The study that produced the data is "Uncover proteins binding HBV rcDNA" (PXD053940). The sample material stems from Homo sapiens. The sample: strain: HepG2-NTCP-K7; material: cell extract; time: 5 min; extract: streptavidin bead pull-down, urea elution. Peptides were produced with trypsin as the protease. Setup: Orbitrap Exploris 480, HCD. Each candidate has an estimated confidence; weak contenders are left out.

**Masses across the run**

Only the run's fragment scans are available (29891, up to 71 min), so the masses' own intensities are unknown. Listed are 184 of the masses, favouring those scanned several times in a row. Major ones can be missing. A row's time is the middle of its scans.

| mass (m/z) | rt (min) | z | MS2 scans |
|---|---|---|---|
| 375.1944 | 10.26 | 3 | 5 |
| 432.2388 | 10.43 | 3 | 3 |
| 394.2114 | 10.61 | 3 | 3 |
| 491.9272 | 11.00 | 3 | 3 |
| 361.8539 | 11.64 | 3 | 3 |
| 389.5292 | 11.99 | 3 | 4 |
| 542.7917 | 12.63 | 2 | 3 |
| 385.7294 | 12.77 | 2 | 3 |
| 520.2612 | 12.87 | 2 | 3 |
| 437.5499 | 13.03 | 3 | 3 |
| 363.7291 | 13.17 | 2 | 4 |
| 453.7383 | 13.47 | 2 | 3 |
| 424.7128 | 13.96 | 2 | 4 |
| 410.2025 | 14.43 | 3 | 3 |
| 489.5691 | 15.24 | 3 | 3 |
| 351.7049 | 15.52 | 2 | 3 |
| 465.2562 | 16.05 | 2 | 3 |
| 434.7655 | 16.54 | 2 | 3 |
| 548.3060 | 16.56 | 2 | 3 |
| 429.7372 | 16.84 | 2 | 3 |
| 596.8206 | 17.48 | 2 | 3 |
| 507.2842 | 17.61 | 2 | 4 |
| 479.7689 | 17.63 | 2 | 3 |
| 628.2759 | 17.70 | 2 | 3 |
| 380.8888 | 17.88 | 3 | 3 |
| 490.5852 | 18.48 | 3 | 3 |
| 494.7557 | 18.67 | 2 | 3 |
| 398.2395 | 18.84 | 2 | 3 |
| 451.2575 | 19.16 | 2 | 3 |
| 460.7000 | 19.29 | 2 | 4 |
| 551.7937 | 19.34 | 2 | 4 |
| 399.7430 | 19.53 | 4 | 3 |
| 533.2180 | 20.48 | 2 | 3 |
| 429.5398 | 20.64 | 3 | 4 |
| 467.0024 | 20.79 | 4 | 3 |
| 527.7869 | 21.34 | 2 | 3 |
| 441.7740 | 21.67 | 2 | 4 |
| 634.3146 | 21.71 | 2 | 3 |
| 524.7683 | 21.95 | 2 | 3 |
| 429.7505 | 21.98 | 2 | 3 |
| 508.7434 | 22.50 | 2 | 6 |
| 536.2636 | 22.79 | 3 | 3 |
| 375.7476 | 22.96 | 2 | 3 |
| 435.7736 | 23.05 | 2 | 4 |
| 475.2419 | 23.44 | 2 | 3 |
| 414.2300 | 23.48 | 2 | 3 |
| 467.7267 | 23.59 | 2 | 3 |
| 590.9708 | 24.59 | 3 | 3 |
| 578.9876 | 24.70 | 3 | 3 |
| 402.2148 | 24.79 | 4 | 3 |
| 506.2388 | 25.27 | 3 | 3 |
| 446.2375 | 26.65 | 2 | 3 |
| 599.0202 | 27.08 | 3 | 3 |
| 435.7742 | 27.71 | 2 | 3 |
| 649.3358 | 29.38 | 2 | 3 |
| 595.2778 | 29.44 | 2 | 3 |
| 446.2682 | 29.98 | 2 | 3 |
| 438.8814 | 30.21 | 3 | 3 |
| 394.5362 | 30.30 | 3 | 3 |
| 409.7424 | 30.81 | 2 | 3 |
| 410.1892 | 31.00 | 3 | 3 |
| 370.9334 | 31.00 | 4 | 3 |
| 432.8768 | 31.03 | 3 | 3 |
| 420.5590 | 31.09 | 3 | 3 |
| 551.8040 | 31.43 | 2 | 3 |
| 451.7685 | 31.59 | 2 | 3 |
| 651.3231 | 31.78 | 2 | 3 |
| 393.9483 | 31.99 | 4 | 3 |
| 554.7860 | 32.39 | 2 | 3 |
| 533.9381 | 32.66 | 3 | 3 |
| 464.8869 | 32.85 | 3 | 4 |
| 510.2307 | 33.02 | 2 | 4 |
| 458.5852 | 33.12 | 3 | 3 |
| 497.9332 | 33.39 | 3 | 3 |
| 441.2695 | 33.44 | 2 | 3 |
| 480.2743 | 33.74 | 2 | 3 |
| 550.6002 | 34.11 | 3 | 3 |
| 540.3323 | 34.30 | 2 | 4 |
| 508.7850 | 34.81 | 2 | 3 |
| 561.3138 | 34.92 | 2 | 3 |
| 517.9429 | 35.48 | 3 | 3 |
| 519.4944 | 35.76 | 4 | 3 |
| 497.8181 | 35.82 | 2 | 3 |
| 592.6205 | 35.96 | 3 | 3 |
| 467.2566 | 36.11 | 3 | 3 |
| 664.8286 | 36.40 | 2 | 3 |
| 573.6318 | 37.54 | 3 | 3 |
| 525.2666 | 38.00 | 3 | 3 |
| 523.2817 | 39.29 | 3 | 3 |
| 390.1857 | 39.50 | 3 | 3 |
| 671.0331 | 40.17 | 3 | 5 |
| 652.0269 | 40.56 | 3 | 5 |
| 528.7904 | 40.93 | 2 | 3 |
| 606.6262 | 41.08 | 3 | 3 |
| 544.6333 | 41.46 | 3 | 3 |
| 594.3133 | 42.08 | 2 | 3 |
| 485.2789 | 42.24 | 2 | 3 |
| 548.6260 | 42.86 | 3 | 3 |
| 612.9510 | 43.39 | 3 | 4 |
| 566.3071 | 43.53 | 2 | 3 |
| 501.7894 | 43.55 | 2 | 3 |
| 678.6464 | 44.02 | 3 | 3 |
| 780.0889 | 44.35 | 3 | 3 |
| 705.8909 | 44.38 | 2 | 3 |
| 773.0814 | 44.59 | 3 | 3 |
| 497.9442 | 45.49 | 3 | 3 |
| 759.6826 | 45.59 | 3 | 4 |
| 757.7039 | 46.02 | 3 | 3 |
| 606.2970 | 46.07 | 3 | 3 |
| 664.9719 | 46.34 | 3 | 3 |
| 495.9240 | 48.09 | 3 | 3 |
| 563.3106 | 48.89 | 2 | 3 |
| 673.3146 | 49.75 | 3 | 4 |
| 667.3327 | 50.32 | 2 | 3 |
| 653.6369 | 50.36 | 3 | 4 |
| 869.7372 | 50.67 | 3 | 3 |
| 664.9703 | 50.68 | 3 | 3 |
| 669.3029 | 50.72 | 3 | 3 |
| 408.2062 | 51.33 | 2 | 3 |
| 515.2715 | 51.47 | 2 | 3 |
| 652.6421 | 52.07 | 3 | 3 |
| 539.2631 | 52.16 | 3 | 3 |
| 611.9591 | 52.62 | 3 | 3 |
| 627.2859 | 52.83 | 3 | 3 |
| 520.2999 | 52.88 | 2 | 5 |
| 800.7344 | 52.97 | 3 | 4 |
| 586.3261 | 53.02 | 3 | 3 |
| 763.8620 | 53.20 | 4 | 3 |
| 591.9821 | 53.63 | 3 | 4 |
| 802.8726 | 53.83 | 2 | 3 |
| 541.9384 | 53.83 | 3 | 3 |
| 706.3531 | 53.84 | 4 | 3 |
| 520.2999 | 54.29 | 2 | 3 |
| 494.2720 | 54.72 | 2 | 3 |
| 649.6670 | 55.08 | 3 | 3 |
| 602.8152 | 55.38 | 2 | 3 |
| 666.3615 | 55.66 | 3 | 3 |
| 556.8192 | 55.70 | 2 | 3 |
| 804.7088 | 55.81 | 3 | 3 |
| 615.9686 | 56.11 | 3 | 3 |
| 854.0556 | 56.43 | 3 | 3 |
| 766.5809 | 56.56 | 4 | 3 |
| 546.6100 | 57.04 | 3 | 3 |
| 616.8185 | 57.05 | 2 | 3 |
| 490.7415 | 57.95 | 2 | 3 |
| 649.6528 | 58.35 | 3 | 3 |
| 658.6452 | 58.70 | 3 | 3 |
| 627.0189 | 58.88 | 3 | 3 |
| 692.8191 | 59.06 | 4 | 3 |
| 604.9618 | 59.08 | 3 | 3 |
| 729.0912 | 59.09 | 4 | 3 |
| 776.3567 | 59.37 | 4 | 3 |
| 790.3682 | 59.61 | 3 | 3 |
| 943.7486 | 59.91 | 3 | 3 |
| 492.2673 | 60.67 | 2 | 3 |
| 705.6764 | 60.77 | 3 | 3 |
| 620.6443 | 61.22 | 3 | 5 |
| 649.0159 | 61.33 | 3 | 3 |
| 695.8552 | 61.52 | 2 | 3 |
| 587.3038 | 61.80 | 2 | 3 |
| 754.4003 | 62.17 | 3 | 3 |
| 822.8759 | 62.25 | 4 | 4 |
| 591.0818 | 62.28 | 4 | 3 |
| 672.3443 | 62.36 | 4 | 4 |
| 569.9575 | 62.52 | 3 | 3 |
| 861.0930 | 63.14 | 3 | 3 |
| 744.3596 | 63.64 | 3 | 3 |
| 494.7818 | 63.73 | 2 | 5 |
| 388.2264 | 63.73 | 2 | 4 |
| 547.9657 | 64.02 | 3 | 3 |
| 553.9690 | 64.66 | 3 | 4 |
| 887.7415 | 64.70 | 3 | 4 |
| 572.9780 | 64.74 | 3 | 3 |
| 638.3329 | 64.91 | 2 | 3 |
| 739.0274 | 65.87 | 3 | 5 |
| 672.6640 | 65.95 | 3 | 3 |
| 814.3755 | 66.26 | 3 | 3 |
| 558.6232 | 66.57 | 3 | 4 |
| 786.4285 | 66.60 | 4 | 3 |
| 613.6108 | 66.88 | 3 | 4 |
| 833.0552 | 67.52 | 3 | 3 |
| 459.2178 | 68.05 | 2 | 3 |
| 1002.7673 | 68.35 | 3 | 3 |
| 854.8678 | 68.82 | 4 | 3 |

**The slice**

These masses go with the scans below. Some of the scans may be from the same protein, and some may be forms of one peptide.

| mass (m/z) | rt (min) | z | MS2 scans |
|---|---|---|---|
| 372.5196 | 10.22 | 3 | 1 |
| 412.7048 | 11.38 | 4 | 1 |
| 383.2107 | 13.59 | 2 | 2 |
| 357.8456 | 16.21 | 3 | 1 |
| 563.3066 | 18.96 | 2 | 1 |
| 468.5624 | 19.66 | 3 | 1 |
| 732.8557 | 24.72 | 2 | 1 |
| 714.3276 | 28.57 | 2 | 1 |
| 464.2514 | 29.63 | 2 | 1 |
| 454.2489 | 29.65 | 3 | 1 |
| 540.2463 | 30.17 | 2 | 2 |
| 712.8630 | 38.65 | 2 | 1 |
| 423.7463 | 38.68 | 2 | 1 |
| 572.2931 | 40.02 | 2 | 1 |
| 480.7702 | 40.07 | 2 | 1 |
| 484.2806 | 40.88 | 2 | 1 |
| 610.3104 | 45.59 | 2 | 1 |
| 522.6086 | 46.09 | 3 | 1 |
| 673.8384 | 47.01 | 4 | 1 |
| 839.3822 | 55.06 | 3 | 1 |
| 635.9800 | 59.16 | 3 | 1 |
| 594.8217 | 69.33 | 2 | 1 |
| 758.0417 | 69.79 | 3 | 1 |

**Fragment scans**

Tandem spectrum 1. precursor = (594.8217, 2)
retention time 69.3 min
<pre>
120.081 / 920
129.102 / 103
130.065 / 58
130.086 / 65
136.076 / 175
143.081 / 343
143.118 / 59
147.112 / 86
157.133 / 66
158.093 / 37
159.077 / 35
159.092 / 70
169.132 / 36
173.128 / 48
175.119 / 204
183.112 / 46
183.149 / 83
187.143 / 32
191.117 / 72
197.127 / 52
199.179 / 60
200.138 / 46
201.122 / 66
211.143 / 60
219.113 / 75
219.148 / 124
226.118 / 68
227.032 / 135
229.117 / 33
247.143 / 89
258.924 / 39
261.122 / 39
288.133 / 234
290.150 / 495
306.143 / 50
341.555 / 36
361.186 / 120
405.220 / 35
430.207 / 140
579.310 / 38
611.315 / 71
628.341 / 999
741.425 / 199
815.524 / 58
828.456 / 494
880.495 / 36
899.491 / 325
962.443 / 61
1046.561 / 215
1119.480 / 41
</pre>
What each peak is: y1 at 175.119 | y5 at 628.341 | y6 at 741.425 | y7 at 828.456 | y8 at 899.491 | y9 at 1046.561 | b1 at 143.081 | b2 at 290.150 | b3 at 361.186 | y1-NH3 at 158.093 | y5-NH3 at 611.315 | b4-H2O at 430.207 | AS internal at 159.077 | SL-CO internal at 173.128 | SL-H2O internal at 183.112 | LP-CO internal at 183.149 | FA-CO internal at 191.117 | SL internal at 201.122 | LP internal at 211.143 | FA internal at 219.113 | PQ internal at 226.118 | VE internal at 229.117 | FAS-H2O internal at 288.133 | FAS internal at 306.143 | imm(F) at 120.081
First choice: (carb)-VFASLPQVER - 85%

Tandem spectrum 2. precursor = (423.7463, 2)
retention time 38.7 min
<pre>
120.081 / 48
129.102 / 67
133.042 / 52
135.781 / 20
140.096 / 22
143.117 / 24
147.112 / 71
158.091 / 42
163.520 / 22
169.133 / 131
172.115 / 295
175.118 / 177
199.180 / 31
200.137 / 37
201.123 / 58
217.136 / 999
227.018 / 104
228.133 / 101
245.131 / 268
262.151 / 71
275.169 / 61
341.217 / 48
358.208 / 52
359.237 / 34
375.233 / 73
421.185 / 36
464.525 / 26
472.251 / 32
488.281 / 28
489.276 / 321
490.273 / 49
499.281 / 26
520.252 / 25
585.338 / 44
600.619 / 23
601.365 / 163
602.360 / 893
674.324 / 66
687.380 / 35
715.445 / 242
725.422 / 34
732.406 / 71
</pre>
What each peak is: y1 at 175.118 | y2 at 262.151 | y3 at 375.233 | y5 at 602.360 | y6 at 715.445 | b2 at 245.131 | b4 at 472.251 | b5 at 585.338 | y1-NH3 at 158.091 | y3-NH3 at 358.208 | a2 at 217.136 | IN-CO internal at 200.137 | IS internal at 201.123 | IN internal at 228.133 | INI internal at 341.217
First choice: MINIISR - 90%

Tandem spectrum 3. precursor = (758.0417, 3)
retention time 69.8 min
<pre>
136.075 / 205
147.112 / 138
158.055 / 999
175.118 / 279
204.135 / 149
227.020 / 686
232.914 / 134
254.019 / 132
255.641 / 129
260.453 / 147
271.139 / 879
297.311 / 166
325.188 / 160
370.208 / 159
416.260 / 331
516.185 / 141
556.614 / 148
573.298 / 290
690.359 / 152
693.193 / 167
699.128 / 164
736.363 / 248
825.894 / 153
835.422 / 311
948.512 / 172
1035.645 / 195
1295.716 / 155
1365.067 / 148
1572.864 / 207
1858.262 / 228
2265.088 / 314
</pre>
What each peak is: y1 at 147.112 | y2 at 204.135 | y7 at 573.298 | y8 at 736.363 | y9 at 835.422 | y10 at 948.512 | y13 at 1295.716 | b1 at 158.055 | b2 at 271.139 | b3 at 370.208 | imm(Y) at 136.075
First choice: (carb)-NLVQC(cam)GDFPHLLVYGPSGAGK - 90%

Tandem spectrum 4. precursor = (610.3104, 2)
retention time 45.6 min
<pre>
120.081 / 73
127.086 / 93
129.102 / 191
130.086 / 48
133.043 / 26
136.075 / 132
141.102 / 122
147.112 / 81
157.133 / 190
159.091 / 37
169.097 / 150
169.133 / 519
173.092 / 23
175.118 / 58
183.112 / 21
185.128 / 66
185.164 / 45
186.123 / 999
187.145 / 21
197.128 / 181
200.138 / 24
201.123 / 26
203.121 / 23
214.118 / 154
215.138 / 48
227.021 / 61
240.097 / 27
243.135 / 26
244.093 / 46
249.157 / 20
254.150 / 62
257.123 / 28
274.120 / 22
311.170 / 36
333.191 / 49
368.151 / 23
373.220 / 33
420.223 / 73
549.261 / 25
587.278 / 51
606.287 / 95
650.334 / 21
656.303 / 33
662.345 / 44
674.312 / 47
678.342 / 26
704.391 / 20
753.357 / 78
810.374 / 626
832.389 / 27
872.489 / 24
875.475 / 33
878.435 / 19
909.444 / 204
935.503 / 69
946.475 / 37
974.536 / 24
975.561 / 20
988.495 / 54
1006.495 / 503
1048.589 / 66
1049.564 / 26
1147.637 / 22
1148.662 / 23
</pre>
What each peak is: y1 at 147.112 | y2 at 333.191 | y3 at 420.223 | y4 at 549.261 | y5 at 606.287 | y6 at 753.357 | y7 at 810.374 | y8 at 909.444 | y9 at 1006.495 | b2 at 214.118 | b3 at 311.170 | y1-H2O at 129.102 | y1-NH3 at 130.086 | y9-H2O at 988.495 | a2 at 186.123 | VP-CO internal at 169.133 | VP internal at 197.128 | PVG internal at 254.150 | SW internal at 274.120 | PVGFGE internal at 587.278 | imm(F) at 120.081 | imm(W) at 159.091
First choice: NVPVGFGESWK - 99%

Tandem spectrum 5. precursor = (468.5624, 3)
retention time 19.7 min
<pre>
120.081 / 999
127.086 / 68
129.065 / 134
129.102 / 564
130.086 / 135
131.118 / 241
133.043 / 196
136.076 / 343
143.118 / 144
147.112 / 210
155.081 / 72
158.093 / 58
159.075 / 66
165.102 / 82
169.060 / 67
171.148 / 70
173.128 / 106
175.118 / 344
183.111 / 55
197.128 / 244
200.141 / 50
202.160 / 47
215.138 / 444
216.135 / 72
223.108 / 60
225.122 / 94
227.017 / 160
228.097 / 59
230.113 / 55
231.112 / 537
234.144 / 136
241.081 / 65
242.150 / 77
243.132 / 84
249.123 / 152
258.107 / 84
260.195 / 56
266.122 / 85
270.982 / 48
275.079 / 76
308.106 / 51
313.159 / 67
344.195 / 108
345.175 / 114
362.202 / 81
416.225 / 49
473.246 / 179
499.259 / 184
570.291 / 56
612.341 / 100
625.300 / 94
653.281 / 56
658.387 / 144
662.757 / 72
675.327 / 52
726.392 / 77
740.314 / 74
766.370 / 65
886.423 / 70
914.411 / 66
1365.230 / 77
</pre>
What each peak is: y1 at 147.112 | y2 at 234.144 | y3 at 362.202 | y4 at 499.259 | y5 at 612.341 | y6 at 726.392 | y7 at 886.423 | b2 at 242.150 | y1-H2O at 129.102 | y1-NH3 at 130.086 | y2-H2O at 216.135 | y3-H2O at 344.195 | y3-NH3 at 345.175 | b2-NH3 at 225.122 | imm(F) at 120.081 | imm(C(cam)) at 133.043
First choice: IQEFC(cam)NLHQSK - 99%

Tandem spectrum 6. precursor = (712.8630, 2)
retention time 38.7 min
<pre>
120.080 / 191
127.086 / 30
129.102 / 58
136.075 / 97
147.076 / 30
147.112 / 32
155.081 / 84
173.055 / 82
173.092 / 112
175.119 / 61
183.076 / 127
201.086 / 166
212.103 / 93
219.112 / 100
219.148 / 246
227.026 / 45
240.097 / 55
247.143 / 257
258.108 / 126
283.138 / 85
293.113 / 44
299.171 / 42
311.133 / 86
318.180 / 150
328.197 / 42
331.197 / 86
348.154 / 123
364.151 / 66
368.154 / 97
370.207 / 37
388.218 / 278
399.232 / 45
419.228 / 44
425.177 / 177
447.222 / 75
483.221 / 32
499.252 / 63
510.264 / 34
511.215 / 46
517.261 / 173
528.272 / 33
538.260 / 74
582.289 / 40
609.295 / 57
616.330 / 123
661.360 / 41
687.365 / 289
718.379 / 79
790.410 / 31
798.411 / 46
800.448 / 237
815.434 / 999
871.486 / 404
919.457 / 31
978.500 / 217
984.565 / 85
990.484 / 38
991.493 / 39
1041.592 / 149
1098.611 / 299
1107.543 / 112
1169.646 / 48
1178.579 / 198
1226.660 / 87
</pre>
What each peak is: y1 at 175.119 | y6 at 661.360 | y7 at 718.379 | y8 at 815.434 | y9 at 978.500 | y10 at 1107.543 | y11 at 1178.579 | b2 at 247.143 | b3 at 318.180 | b4 at 447.222 | y3-NH3 at 399.232 | y8-NH3 at 798.411 | a2 at 219.148 | a4 at 419.228 | FAE internal at 348.154 | AEY internal at 364.151 | FAEY internal at 511.215 | imm(F) at 120.080 | imm(Y) at 136.075
First choice: VFAEYPGSSAQLR - 99%

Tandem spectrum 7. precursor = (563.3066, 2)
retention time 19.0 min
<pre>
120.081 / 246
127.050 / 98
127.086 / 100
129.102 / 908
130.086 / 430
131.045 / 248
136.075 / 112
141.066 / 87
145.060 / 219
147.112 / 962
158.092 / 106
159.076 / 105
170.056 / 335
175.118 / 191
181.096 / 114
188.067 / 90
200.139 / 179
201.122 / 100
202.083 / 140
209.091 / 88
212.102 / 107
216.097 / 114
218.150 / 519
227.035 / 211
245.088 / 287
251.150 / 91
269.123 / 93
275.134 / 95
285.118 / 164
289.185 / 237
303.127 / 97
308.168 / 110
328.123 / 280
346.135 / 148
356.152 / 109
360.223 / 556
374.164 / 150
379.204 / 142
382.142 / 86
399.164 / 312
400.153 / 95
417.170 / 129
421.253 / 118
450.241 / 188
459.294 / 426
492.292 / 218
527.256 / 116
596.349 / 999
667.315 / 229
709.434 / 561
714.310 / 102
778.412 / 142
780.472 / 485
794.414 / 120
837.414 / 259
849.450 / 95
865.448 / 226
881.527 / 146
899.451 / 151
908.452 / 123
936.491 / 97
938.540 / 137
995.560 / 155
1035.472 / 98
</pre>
What each peak is: y1 at 147.112 | y2 at 218.150 | y3 at 289.185 | y4 at 360.223 | y5 at 459.294 | y6 at 596.349 | y7 at 709.434 | y8 at 780.472 | y9 at 881.527 | y10 at 938.540 | y11 at 995.560 | b1 at 131.045 | b2 at 188.067 | b3 at 245.088 | b4 at 346.135 | b5 at 417.170 | b7 at 667.315 | b9 at 837.414 | b10 at 908.452 | y1-H2O at 129.102 | y1-NH3 at 130.086 | y2-H2O at 200.139 | y2-NH3 at 201.122 | b2-H2O at 170.056 | b4-H2O at 328.123 | b5-H2O at 399.164 | GT-H2O internal at 141.066 | GT internal at 159.076 | GGT internal at 216.097 | LH internal at 251.150 | ALHV internal at 421.253
First choice: (carb)-SGGTALHVAAAK - 90%

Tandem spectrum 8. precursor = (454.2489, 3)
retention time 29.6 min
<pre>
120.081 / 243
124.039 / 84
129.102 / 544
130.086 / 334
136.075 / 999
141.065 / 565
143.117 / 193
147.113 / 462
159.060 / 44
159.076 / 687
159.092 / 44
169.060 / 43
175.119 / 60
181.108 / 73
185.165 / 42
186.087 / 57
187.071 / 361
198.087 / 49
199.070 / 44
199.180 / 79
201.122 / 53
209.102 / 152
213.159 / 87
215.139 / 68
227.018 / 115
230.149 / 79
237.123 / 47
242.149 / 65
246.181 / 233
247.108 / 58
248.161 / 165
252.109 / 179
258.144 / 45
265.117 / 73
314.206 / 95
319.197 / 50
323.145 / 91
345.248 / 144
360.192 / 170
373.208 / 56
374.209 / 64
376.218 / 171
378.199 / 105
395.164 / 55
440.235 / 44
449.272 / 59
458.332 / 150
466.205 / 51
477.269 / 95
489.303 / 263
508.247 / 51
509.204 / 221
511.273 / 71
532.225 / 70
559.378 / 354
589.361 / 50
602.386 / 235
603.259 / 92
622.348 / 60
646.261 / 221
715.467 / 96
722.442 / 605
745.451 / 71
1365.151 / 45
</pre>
What each peak is: y1 at 147.113 | y2 at 248.161 | y3 at 319.197 | y4 at 376.218 | y5 at 489.303 | y6 at 602.386 | y7 at 715.467 | b2 at 252.109 | b3 at 323.145 | b5 at 509.204 | b6 at 646.261 | y1-H2O at 129.102 | y1-NH3 at 130.086 | y2-H2O at 230.149 | LGA internal at 242.149 | HAGE internal at 395.164
First choice: (carb)-AHAGEHLLLGATK - 80%

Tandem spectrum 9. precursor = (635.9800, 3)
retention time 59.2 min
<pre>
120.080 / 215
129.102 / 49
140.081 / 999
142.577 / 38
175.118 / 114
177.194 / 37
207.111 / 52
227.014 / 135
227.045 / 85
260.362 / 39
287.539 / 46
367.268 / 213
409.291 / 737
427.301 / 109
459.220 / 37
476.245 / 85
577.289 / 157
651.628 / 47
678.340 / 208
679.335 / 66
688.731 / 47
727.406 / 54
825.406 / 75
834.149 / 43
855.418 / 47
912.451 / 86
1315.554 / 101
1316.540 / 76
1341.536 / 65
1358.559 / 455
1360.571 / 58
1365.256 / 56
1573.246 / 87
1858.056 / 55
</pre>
What each peak is: no assignments
First choice: no confident match

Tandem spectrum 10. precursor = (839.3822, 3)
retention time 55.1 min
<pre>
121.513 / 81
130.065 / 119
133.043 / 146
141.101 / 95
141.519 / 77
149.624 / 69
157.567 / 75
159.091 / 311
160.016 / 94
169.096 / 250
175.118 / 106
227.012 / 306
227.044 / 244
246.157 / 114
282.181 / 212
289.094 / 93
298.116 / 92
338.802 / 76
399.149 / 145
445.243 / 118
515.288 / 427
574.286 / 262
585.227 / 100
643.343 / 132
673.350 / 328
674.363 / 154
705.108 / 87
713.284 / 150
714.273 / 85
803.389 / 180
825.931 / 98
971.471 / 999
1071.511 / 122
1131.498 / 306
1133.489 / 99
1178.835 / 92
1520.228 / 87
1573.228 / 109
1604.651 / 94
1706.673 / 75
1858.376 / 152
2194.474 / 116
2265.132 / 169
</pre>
What each peak is: y1 at 175.118 | y2 at 246.157 | y5 at 515.288 | y6 at 643.343 | y7 at 803.389 | y9 at 971.471 | y10 at 1131.498 | b2 at 169.096 | b3 at 282.181 | b4 at 445.243 | b5 at 574.286 | b6 at 673.350 | b10 at 1071.511 | a2 at 141.101 | QC(cam) internal at 289.094 | PDGE internal at 399.149 | PDGEW internal at 585.227 | PDGEWQ internal at 713.284 | imm(C(cam)) at 133.043 | imm(W) at 159.091
First choice: PALYEVPDGEWQC(cam)PAC(cam)QPATAR - 99%

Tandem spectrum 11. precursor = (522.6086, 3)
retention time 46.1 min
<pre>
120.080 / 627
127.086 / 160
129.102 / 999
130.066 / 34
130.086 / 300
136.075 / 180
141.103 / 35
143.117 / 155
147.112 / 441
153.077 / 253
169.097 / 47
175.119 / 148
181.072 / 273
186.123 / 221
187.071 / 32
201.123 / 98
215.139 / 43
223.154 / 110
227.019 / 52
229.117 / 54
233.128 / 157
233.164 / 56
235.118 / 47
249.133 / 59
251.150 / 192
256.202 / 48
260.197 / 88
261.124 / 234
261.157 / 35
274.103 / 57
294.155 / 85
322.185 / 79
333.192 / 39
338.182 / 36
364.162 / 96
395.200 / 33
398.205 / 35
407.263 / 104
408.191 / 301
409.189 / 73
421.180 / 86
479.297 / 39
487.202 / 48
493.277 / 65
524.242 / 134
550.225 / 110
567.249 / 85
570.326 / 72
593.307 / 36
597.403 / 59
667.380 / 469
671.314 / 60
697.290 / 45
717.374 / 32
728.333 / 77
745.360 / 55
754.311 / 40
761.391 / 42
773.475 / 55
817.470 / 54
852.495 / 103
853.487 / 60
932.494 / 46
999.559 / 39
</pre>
What each peak is: y1 at 147.112 | y2 at 260.197 | y3 at 407.263 | y4 at 570.326 | y5 at 667.380 | y7 at 852.495 | y8 at 999.559 | b1 at 181.072 | b2 at 294.155 | b5 at 567.249 | y1-H2O at 129.102 | y1-NH3 at 130.086 | a1 at 153.077 | SGE internal at 274.103 | FGK internal at 333.192 | PYF internal at 408.191 | imm(F) at 120.080 | imm(Y) at 136.075
First choice: (carb)-HLSGEFGKPYFIK - 50%; else HLSGEFGK(carb)PYFIK - 30%

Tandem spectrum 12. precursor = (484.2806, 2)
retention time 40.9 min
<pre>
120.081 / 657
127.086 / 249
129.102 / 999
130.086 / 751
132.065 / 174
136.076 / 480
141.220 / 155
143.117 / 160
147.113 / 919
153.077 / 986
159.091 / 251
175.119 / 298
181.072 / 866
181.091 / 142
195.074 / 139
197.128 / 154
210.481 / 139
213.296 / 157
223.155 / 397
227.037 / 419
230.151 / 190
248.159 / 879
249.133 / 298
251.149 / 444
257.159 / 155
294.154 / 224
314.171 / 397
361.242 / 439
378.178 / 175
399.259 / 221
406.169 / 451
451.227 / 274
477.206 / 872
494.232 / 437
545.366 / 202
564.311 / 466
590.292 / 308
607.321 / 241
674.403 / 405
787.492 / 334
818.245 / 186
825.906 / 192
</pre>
What each peak is: y1 at 147.113 | y2 at 248.159 | y3 at 361.242 | y5 at 545.366 | y6 at 674.403 | y7 at 787.492 | b1 at 181.072 | b2 at 294.154 | b4 at 494.232 | b5 at 607.321 | y1-H2O at 129.102 | y1-NH3 at 130.086 | y2-H2O at 230.151 | a1 at 153.077 | LEA internal at 314.171 | AILT internal at 399.259
First choice: (carb)-HLEAILTK - 90%

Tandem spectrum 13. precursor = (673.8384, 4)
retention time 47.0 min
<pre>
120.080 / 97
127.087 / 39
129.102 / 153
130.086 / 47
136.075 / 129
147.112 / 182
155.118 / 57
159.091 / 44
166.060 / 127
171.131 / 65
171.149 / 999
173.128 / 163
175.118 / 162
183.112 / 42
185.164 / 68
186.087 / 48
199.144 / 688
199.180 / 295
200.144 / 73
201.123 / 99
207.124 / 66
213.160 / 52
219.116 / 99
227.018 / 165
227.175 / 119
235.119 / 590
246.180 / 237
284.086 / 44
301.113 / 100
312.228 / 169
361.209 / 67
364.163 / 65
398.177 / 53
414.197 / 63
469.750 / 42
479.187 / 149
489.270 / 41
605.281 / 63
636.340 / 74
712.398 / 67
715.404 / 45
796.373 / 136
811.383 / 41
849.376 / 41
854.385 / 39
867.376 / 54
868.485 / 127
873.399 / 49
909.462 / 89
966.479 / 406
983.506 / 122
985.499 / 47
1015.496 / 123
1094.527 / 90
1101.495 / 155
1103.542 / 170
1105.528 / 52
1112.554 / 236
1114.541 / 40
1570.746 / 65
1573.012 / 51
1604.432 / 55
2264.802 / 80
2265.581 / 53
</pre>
What each peak is: y1 at 175.118 | y4 at 489.270 | y5 at 636.340 | y6 at 796.373 | y7 at 909.462 | y8 at 966.479 | y9 at 1103.542 | y14 at 1570.746 | b2 at 199.144 | b3 at 312.228 | a2 at 171.149 | GQD internal at 301.113 | LGQD internal at 414.197 | imm(F) at 120.080 | imm(Y) at 136.075
First choice: VVILGQDPYHGPNQAHGLC(cam)FSVQR - 90%

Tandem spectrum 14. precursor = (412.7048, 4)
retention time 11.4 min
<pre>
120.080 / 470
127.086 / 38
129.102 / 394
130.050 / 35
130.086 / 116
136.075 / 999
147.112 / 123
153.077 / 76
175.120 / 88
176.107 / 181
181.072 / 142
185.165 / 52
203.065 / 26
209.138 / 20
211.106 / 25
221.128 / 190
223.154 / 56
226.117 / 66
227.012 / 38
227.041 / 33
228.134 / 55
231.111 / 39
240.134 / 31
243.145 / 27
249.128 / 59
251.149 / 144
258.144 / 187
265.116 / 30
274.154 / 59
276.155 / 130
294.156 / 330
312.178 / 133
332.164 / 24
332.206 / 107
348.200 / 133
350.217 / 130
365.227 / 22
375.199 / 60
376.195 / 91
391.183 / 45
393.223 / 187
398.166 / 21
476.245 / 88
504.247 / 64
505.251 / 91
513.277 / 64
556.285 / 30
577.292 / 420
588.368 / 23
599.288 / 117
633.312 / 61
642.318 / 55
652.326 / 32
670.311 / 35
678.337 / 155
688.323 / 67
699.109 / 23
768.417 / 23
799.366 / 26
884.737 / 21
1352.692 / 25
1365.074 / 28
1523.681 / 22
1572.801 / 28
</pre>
What each peak is: y1 at 147.112 | y2 at 276.155 | y3 at 391.183 | y5 at 633.312 | b1 at 181.072 | b2 at 294.156 | b3 at 393.223 | b4 at 556.285 | y1-H2O at 129.102 | y1-NH3 at 130.086 | y2-H2O at 258.144 | a1 at 153.077 | a3 at 365.227 | imm(Y) at 136.075
First choice: (carb)-HLVYESDKNKDEK - 50%; else HLVYESDK(carb)NKDEK - 30%

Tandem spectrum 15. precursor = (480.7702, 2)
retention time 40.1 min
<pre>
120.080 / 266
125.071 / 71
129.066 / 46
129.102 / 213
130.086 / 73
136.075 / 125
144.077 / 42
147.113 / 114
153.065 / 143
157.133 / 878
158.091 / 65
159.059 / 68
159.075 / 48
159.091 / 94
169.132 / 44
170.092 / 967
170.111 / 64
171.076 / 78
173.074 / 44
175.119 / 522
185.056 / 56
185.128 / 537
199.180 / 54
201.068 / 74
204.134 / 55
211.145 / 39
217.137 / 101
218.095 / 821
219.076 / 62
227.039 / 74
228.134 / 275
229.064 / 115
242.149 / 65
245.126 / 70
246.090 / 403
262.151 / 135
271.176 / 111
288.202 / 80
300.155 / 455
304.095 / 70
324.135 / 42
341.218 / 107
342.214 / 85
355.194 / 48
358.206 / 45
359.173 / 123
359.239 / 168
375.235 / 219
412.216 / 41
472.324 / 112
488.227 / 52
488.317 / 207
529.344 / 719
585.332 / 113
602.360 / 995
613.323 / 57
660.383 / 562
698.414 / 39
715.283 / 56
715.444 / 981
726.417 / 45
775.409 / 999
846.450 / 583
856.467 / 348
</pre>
Relative to scan 2, the neutral mass is about 114.05 Da heavier. The peaks in common include that scan's y1, y2, y3, y5 and y6. Moved by the same mass: scan 2's b2 to 359.173 (b3 here).
What each peak is: y1 at 175.119 | y2 at 262.151 | y3 at 375.235 | y4 at 488.317 | y5 at 602.360 | y6 at 715.444 | b2 at 246.090 | b3 at 359.173 | y1-NH3 at 158.091 | y2-NH3 at 245.126 | y3-NH3 at 358.206 | y5-NH3 at 585.332 | y6-NH3 at 698.414 | b2-NH3 at 229.064 | a2 at 218.095 | INI internal at 341.218
First choice: NMINIISR - 99%
Probably mixed in: LADMGIAIR (2+), giving b2 at 185.128 | y2 at 288.202 | b3 at 300.155 | y3 at 359.239 | y4 at 472.324 | y5 at 529.344 | y6 at 660.383 | y7 at 775.409 | y8 at 846.450

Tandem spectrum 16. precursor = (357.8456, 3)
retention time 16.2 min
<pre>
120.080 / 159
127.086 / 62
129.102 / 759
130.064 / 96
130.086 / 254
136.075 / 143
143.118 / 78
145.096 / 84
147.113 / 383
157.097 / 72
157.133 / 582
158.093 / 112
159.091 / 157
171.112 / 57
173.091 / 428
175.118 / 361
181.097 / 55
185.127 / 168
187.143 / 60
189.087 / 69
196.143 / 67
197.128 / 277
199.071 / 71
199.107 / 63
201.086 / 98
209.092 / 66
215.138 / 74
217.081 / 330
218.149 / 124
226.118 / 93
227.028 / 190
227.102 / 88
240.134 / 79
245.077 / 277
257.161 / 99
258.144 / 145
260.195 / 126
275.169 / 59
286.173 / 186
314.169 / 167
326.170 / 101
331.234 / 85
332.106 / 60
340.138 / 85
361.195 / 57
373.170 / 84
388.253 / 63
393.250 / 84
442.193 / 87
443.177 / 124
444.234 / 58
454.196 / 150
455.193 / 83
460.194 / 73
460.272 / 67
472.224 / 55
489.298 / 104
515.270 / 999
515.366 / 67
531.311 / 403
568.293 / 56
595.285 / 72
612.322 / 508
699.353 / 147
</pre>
What each peak is: y1 at 175.118 | y2 at 361.195 | y3 at 444.234 | y4 at 515.270 | y5 at 612.322 | y6 at 699.353 | b3 at 373.170 | y1-NH3 at 158.093 | b2-H2O at 226.118 | b2-NH3 at 227.102 | b4-H2O at 442.193 | b4-NH3 at 443.177 | DES internal at 332.106 | imm(W) at 159.091
First choice: KDESPAT(-h2o)WR - 90%

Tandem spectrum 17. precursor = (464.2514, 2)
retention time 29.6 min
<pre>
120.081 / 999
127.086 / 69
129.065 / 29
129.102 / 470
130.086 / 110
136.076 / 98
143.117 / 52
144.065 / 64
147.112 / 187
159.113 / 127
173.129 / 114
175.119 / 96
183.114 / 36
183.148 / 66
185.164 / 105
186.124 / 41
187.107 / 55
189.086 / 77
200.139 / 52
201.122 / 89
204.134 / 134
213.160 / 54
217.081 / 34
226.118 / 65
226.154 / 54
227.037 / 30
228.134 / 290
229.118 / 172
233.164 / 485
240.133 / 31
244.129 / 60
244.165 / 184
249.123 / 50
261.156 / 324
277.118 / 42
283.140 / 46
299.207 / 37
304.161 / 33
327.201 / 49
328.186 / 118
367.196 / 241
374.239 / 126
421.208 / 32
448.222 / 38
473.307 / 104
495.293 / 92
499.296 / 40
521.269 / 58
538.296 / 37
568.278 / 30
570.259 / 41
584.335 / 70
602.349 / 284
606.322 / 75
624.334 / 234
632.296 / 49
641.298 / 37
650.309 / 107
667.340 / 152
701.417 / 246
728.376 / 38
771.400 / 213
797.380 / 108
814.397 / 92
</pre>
What each peak is: y1 at 147.112 | y2 at 204.134 | y3 at 367.196 | y4 at 495.293 | y5 at 624.334 | y6 at 771.400 | b2 at 304.161 | y1-NH3 at 130.086 | y2-H2O at 186.124 | y2-NH3 at 187.107 | y5-H2O at 606.322 | a1 at 129.102 | EKY internal at 421.208 | FEKY internal at 568.278 | imm(F) at 120.081 | imm(Y) at 136.076
First choice: (carb)-LFEKYGK - 80%; else LFEK(carb)YGK - 10%

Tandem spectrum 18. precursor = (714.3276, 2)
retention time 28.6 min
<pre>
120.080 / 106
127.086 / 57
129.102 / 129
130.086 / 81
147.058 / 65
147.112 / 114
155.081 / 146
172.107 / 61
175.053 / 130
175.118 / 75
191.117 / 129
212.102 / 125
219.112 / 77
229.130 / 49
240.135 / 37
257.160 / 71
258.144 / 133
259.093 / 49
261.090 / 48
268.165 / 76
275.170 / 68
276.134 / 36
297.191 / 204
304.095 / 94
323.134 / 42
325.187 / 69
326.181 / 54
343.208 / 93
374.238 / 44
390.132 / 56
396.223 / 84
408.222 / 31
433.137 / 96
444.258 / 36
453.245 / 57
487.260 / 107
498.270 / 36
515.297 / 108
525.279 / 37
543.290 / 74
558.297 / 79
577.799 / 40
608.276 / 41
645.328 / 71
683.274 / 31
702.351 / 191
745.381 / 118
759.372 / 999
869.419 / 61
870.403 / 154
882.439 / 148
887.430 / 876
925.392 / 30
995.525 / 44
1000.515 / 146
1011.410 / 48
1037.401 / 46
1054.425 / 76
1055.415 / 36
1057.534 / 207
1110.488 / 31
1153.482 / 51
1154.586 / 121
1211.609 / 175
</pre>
What each peak is: y1 at 147.112 | y2 at 275.170 | y3 at 374.238 | y6 at 745.381 | y7 at 882.439 | y8 at 995.525 | y8++ at 498.270 | b1 at 175.053 | b2 at 304.095 | b3 at 433.137 | b5 at 683.274 | b8 at 1054.425 | b9 at 1153.482 | y1-H2O at 129.102 | y1-NH3 at 130.086 | y2-H2O at 257.160 | y2-NH3 at 258.144 | b8-NH3 at 1037.401 | a1 at 147.058
First choice: (carb)-MEELHNQEVQK - 90%

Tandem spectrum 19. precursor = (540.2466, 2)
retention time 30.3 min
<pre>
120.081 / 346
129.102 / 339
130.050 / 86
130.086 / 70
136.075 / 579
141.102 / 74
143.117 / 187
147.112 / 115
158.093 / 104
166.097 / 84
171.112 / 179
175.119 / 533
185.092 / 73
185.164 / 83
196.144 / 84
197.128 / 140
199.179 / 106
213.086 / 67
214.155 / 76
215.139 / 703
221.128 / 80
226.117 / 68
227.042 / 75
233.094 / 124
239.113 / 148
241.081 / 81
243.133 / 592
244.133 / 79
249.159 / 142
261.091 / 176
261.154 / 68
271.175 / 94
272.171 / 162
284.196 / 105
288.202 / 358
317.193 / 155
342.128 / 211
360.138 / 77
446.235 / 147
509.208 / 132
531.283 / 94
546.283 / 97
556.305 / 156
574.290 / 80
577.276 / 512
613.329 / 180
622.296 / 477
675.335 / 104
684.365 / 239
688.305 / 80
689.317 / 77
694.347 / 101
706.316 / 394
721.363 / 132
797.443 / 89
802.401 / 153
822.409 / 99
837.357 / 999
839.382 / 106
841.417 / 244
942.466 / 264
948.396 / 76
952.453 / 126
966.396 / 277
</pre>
What each peak is: y1 at 175.119 | y3 at 317.193 | y4 at 446.235 | y5 at 577.276 | y6 at 706.316 | y7 at 837.357 | y8 at 966.396 | b2 at 243.133 | y1-NH3 at 158.093 | y6-H2O at 688.305 | y8-H2O at 948.396 | a2 at 215.139
First choice: LEMEMEAAR - 99%

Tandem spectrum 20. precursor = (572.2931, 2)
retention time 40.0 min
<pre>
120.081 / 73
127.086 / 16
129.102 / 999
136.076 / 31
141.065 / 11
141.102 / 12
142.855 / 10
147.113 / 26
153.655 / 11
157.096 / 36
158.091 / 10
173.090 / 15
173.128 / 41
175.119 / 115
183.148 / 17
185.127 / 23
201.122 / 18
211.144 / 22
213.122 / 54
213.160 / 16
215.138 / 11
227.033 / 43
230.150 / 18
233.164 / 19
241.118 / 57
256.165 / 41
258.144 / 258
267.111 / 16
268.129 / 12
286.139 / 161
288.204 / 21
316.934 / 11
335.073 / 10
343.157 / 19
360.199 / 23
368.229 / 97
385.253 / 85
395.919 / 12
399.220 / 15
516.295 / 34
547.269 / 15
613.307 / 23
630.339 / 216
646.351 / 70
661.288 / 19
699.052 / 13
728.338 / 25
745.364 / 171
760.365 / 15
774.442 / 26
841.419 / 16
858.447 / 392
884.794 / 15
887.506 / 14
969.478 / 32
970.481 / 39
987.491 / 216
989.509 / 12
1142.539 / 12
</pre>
What each peak is: y1 at 175.119 | y2 at 288.204 | y3 at 385.253 | y4 at 516.295 | y5 at 630.339 | y6 at 745.364 | y7 at 858.447 | y8 at 987.491 | b1 at 157.096 | b2 at 286.139 | b3 at 399.220 | b8 at 969.478 | y1-NH3 at 158.091 | y3-NH3 at 368.229 | y5-NH3 at 613.307 | y6-NH3 at 728.338 | y7-NH3 at 841.419 | b2-H2O at 268.129 | a1 at 129.102 | a2 at 258.144 | PL-CO internal at 183.148 | PL internal at 211.144 | b8 isotope at 970.481
First choice: (cam)-VELDNMPLR - 85%

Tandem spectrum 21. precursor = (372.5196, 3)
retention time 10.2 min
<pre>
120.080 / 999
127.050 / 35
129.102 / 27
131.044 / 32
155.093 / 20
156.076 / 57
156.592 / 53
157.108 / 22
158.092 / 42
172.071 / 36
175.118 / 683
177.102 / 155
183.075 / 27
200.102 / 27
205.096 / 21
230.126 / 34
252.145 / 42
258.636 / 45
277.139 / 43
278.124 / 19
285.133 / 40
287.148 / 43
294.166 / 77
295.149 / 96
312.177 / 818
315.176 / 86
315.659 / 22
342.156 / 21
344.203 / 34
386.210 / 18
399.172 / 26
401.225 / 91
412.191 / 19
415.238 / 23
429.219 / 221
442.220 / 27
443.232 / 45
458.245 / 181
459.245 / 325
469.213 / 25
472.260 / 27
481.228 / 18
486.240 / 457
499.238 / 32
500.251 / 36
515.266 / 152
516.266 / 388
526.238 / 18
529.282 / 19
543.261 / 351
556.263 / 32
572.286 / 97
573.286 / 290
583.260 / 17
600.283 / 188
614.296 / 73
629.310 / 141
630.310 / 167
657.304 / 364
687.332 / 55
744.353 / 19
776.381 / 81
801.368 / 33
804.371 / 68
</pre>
What each peak is: y1 at 175.118 | y2 at 312.177 | y2++ at 156.592 | y3 at 459.245 | y3++ at 230.126 | y4 at 516.266 | y4++ at 258.636 | y1-H2O at 157.108 | y1-NH3 at 158.092 | y2-H2O at 294.166 | y2-NH3 at 295.149 | y3-NH3 at 442.220 | y4-NH3 at 499.238 | GF-CO internal at 177.102 | GF internal at 205.096 | FH internal at 285.133 | GFH internal at 342.156 | imm(F) at 120.080
First choice: (pyro)-QRTSGSGFHR - 70%; else (pyro)-QRTSSGGFHR - 15%

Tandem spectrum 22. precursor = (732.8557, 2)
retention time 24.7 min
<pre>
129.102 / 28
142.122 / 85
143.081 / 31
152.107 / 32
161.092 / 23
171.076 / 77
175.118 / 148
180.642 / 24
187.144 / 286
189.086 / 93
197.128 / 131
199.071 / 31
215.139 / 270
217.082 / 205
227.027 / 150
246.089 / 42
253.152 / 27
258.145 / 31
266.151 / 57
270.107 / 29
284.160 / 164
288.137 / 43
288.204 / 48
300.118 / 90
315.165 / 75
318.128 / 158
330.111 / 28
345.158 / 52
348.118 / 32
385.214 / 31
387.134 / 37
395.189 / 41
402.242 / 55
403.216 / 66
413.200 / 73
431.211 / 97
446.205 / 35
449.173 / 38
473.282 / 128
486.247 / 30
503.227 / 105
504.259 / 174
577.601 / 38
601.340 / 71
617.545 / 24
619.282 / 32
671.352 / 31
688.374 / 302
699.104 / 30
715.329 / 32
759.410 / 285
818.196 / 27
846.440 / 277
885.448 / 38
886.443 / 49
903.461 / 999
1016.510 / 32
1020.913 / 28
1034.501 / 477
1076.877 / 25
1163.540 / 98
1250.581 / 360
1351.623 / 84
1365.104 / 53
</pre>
What each peak is: y1 at 175.118 | y2 at 288.204 | y3 at 402.242 | y4 at 473.282 | y5 at 601.340 | y6 at 688.374 | y7 at 759.410 | y8 at 846.440 | y9 at 903.461 | y10 at 1034.501 | y11 at 1163.540 | y12 at 1250.581 | y13 at 1351.623 | b2 at 215.139 | b4 at 431.211 | y3-NH3 at 385.214 | y6-NH3 at 671.352 | y9-H2O at 885.448 | y9-NH3 at 886.443 | b2-H2O at 197.128 | b3-H2O at 284.160 | b4-H2O at 413.200 | a2 at 187.144 | a4 at 403.216 | TS-CO internal at 161.092 | TS-H2O internal at 171.076 | TS internal at 189.086 | SE-H2O internal at 199.071 | SE internal at 217.082 | TSE-H2O internal at 300.118 | TSE internal at 318.128
First choice: ITSEMGSASQANIR - 99%

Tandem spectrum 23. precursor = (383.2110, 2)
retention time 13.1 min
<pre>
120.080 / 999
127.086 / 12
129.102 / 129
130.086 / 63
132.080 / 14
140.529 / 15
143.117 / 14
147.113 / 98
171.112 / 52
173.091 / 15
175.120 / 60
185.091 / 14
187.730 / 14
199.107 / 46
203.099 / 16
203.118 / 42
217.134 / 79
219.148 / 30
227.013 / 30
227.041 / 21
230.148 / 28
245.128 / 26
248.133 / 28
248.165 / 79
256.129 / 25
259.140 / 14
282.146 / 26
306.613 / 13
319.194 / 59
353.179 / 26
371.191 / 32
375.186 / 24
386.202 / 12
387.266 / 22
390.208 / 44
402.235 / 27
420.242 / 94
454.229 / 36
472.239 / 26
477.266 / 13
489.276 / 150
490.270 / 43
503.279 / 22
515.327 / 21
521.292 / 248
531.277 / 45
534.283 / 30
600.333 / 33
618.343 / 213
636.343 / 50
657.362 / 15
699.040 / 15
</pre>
What each peak is: y1 at 147.113 | y2 at 248.165 | y3 at 319.194 | y4 at 420.242 | y5 at 521.292 | y6 at 618.343 | b2 at 245.128 | y1-H2O at 129.102 | y1-NH3 at 130.086 | y2-H2O at 230.148 | y4-H2O at 402.235 | y5-H2O at 503.279 | y6-H2O at 600.333 | a2 at 217.134 | PT-CO internal at 171.112 | TA internal at 173.091 | PT internal at 199.107 | PTTA internal at 371.191 | TTAT internal at 375.186 | PTTAT internal at 472.239 | imm(F) at 120.080
First choice: FPTTATK - 99%

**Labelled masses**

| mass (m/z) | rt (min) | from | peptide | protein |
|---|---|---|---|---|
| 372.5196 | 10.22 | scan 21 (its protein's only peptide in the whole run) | (pyro)-QRTSGSGFHR (uncertain) | WTAP, if the peptide is right (rests on one peptide) |
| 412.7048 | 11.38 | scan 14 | (carb)-HLVYESDKNKDEK (only a guess) | RCN1, if the peptide is right |
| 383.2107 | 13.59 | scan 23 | FPTTATK | PPP1R12A |
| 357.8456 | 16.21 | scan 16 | KDESPAT(-h2o)WR | PPP1R12A |
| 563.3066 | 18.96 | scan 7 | (carb)-SGGTALHVAAAK | PPP1R12A |
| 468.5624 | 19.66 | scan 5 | IQEFC(cam)NLHQSK | NUBP1 |
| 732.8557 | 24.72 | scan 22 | ITSEMGSASQANIR | HEATR1 |
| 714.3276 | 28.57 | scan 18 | (carb)-MEELHNQEVQK | NONO |
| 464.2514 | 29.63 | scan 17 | (carb)-LFEKYGK (site uncertain) | NONO |
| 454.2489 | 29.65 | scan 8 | (carb)-AHAGEHLLLGATK (uncertain) | HNF4A (or a close relative), if the peptide is right |
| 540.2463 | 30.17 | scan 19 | LEMEMEAAR | NONO |
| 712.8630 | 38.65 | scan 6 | VFAEYPGSSAQLR | HEATR1 |
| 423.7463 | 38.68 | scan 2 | MINIISR | RARS1 |
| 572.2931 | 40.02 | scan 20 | (cam)-VELDNMPLR | NONO |
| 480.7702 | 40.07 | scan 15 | NMINIISR | RARS1 |
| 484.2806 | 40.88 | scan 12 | (carb)-HLEAILTK | HEATR1 |
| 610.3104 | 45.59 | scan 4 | NVPVGFGESWK | UNG |
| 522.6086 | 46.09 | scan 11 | (carb)-HLSGEFGKPYFIK (site uncertain) | UNG |
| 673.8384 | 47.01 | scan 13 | VVILGQDPYHGPNQAHGLC(cam)FSVQR | UNG |
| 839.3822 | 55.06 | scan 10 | PALYEVPDGEWQC(cam)PAC(cam)QPATAR | BAZ1B |
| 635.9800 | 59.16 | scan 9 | unlabelled | - |
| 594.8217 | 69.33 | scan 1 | (carb)-VFASLPQVER | WDR1 |
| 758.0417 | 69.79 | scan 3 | (carb)-NLVQC(cam)GDFPHLLVYGPSGAGK | RFC3 |

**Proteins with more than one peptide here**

- Scans 2 and 15: 2 peptides of Arginine--tRNA ligase, cytoplasmic (RARS1, P54136). These scans cover residues 72-79 of its 660 residues.
- Scans 4, 11 and 13: 3 peptides of Uracil-DNA glycosylase (UNG, P13051). These scans cover residues 89-99, 101-113 and 148-171 of its 313 residues.
- Scans 6, 12 and 22: 3 peptides of HEAT repeat-containing protein 1 (HEATR1, Q9H583). These scans cover residues 202-214, 378-385 and 1792-1805 of its 2144 residues.
- Scans 7, 16 and 23: 3 peptides of Protein phosphatase 1 regulatory subunit 12A (PPP1R12A, O14974). These scans cover residues 198-209, 414-420 and 429-437 of its 1030 residues.
- Scans 17, 18, 19 and 20: 4 peptides of Non-POU domain-containing octamer-binding protein (NONO, Q15233). These scans cover residues 93-99, 127-135, 296-304 and 326-336 of its 471 residues.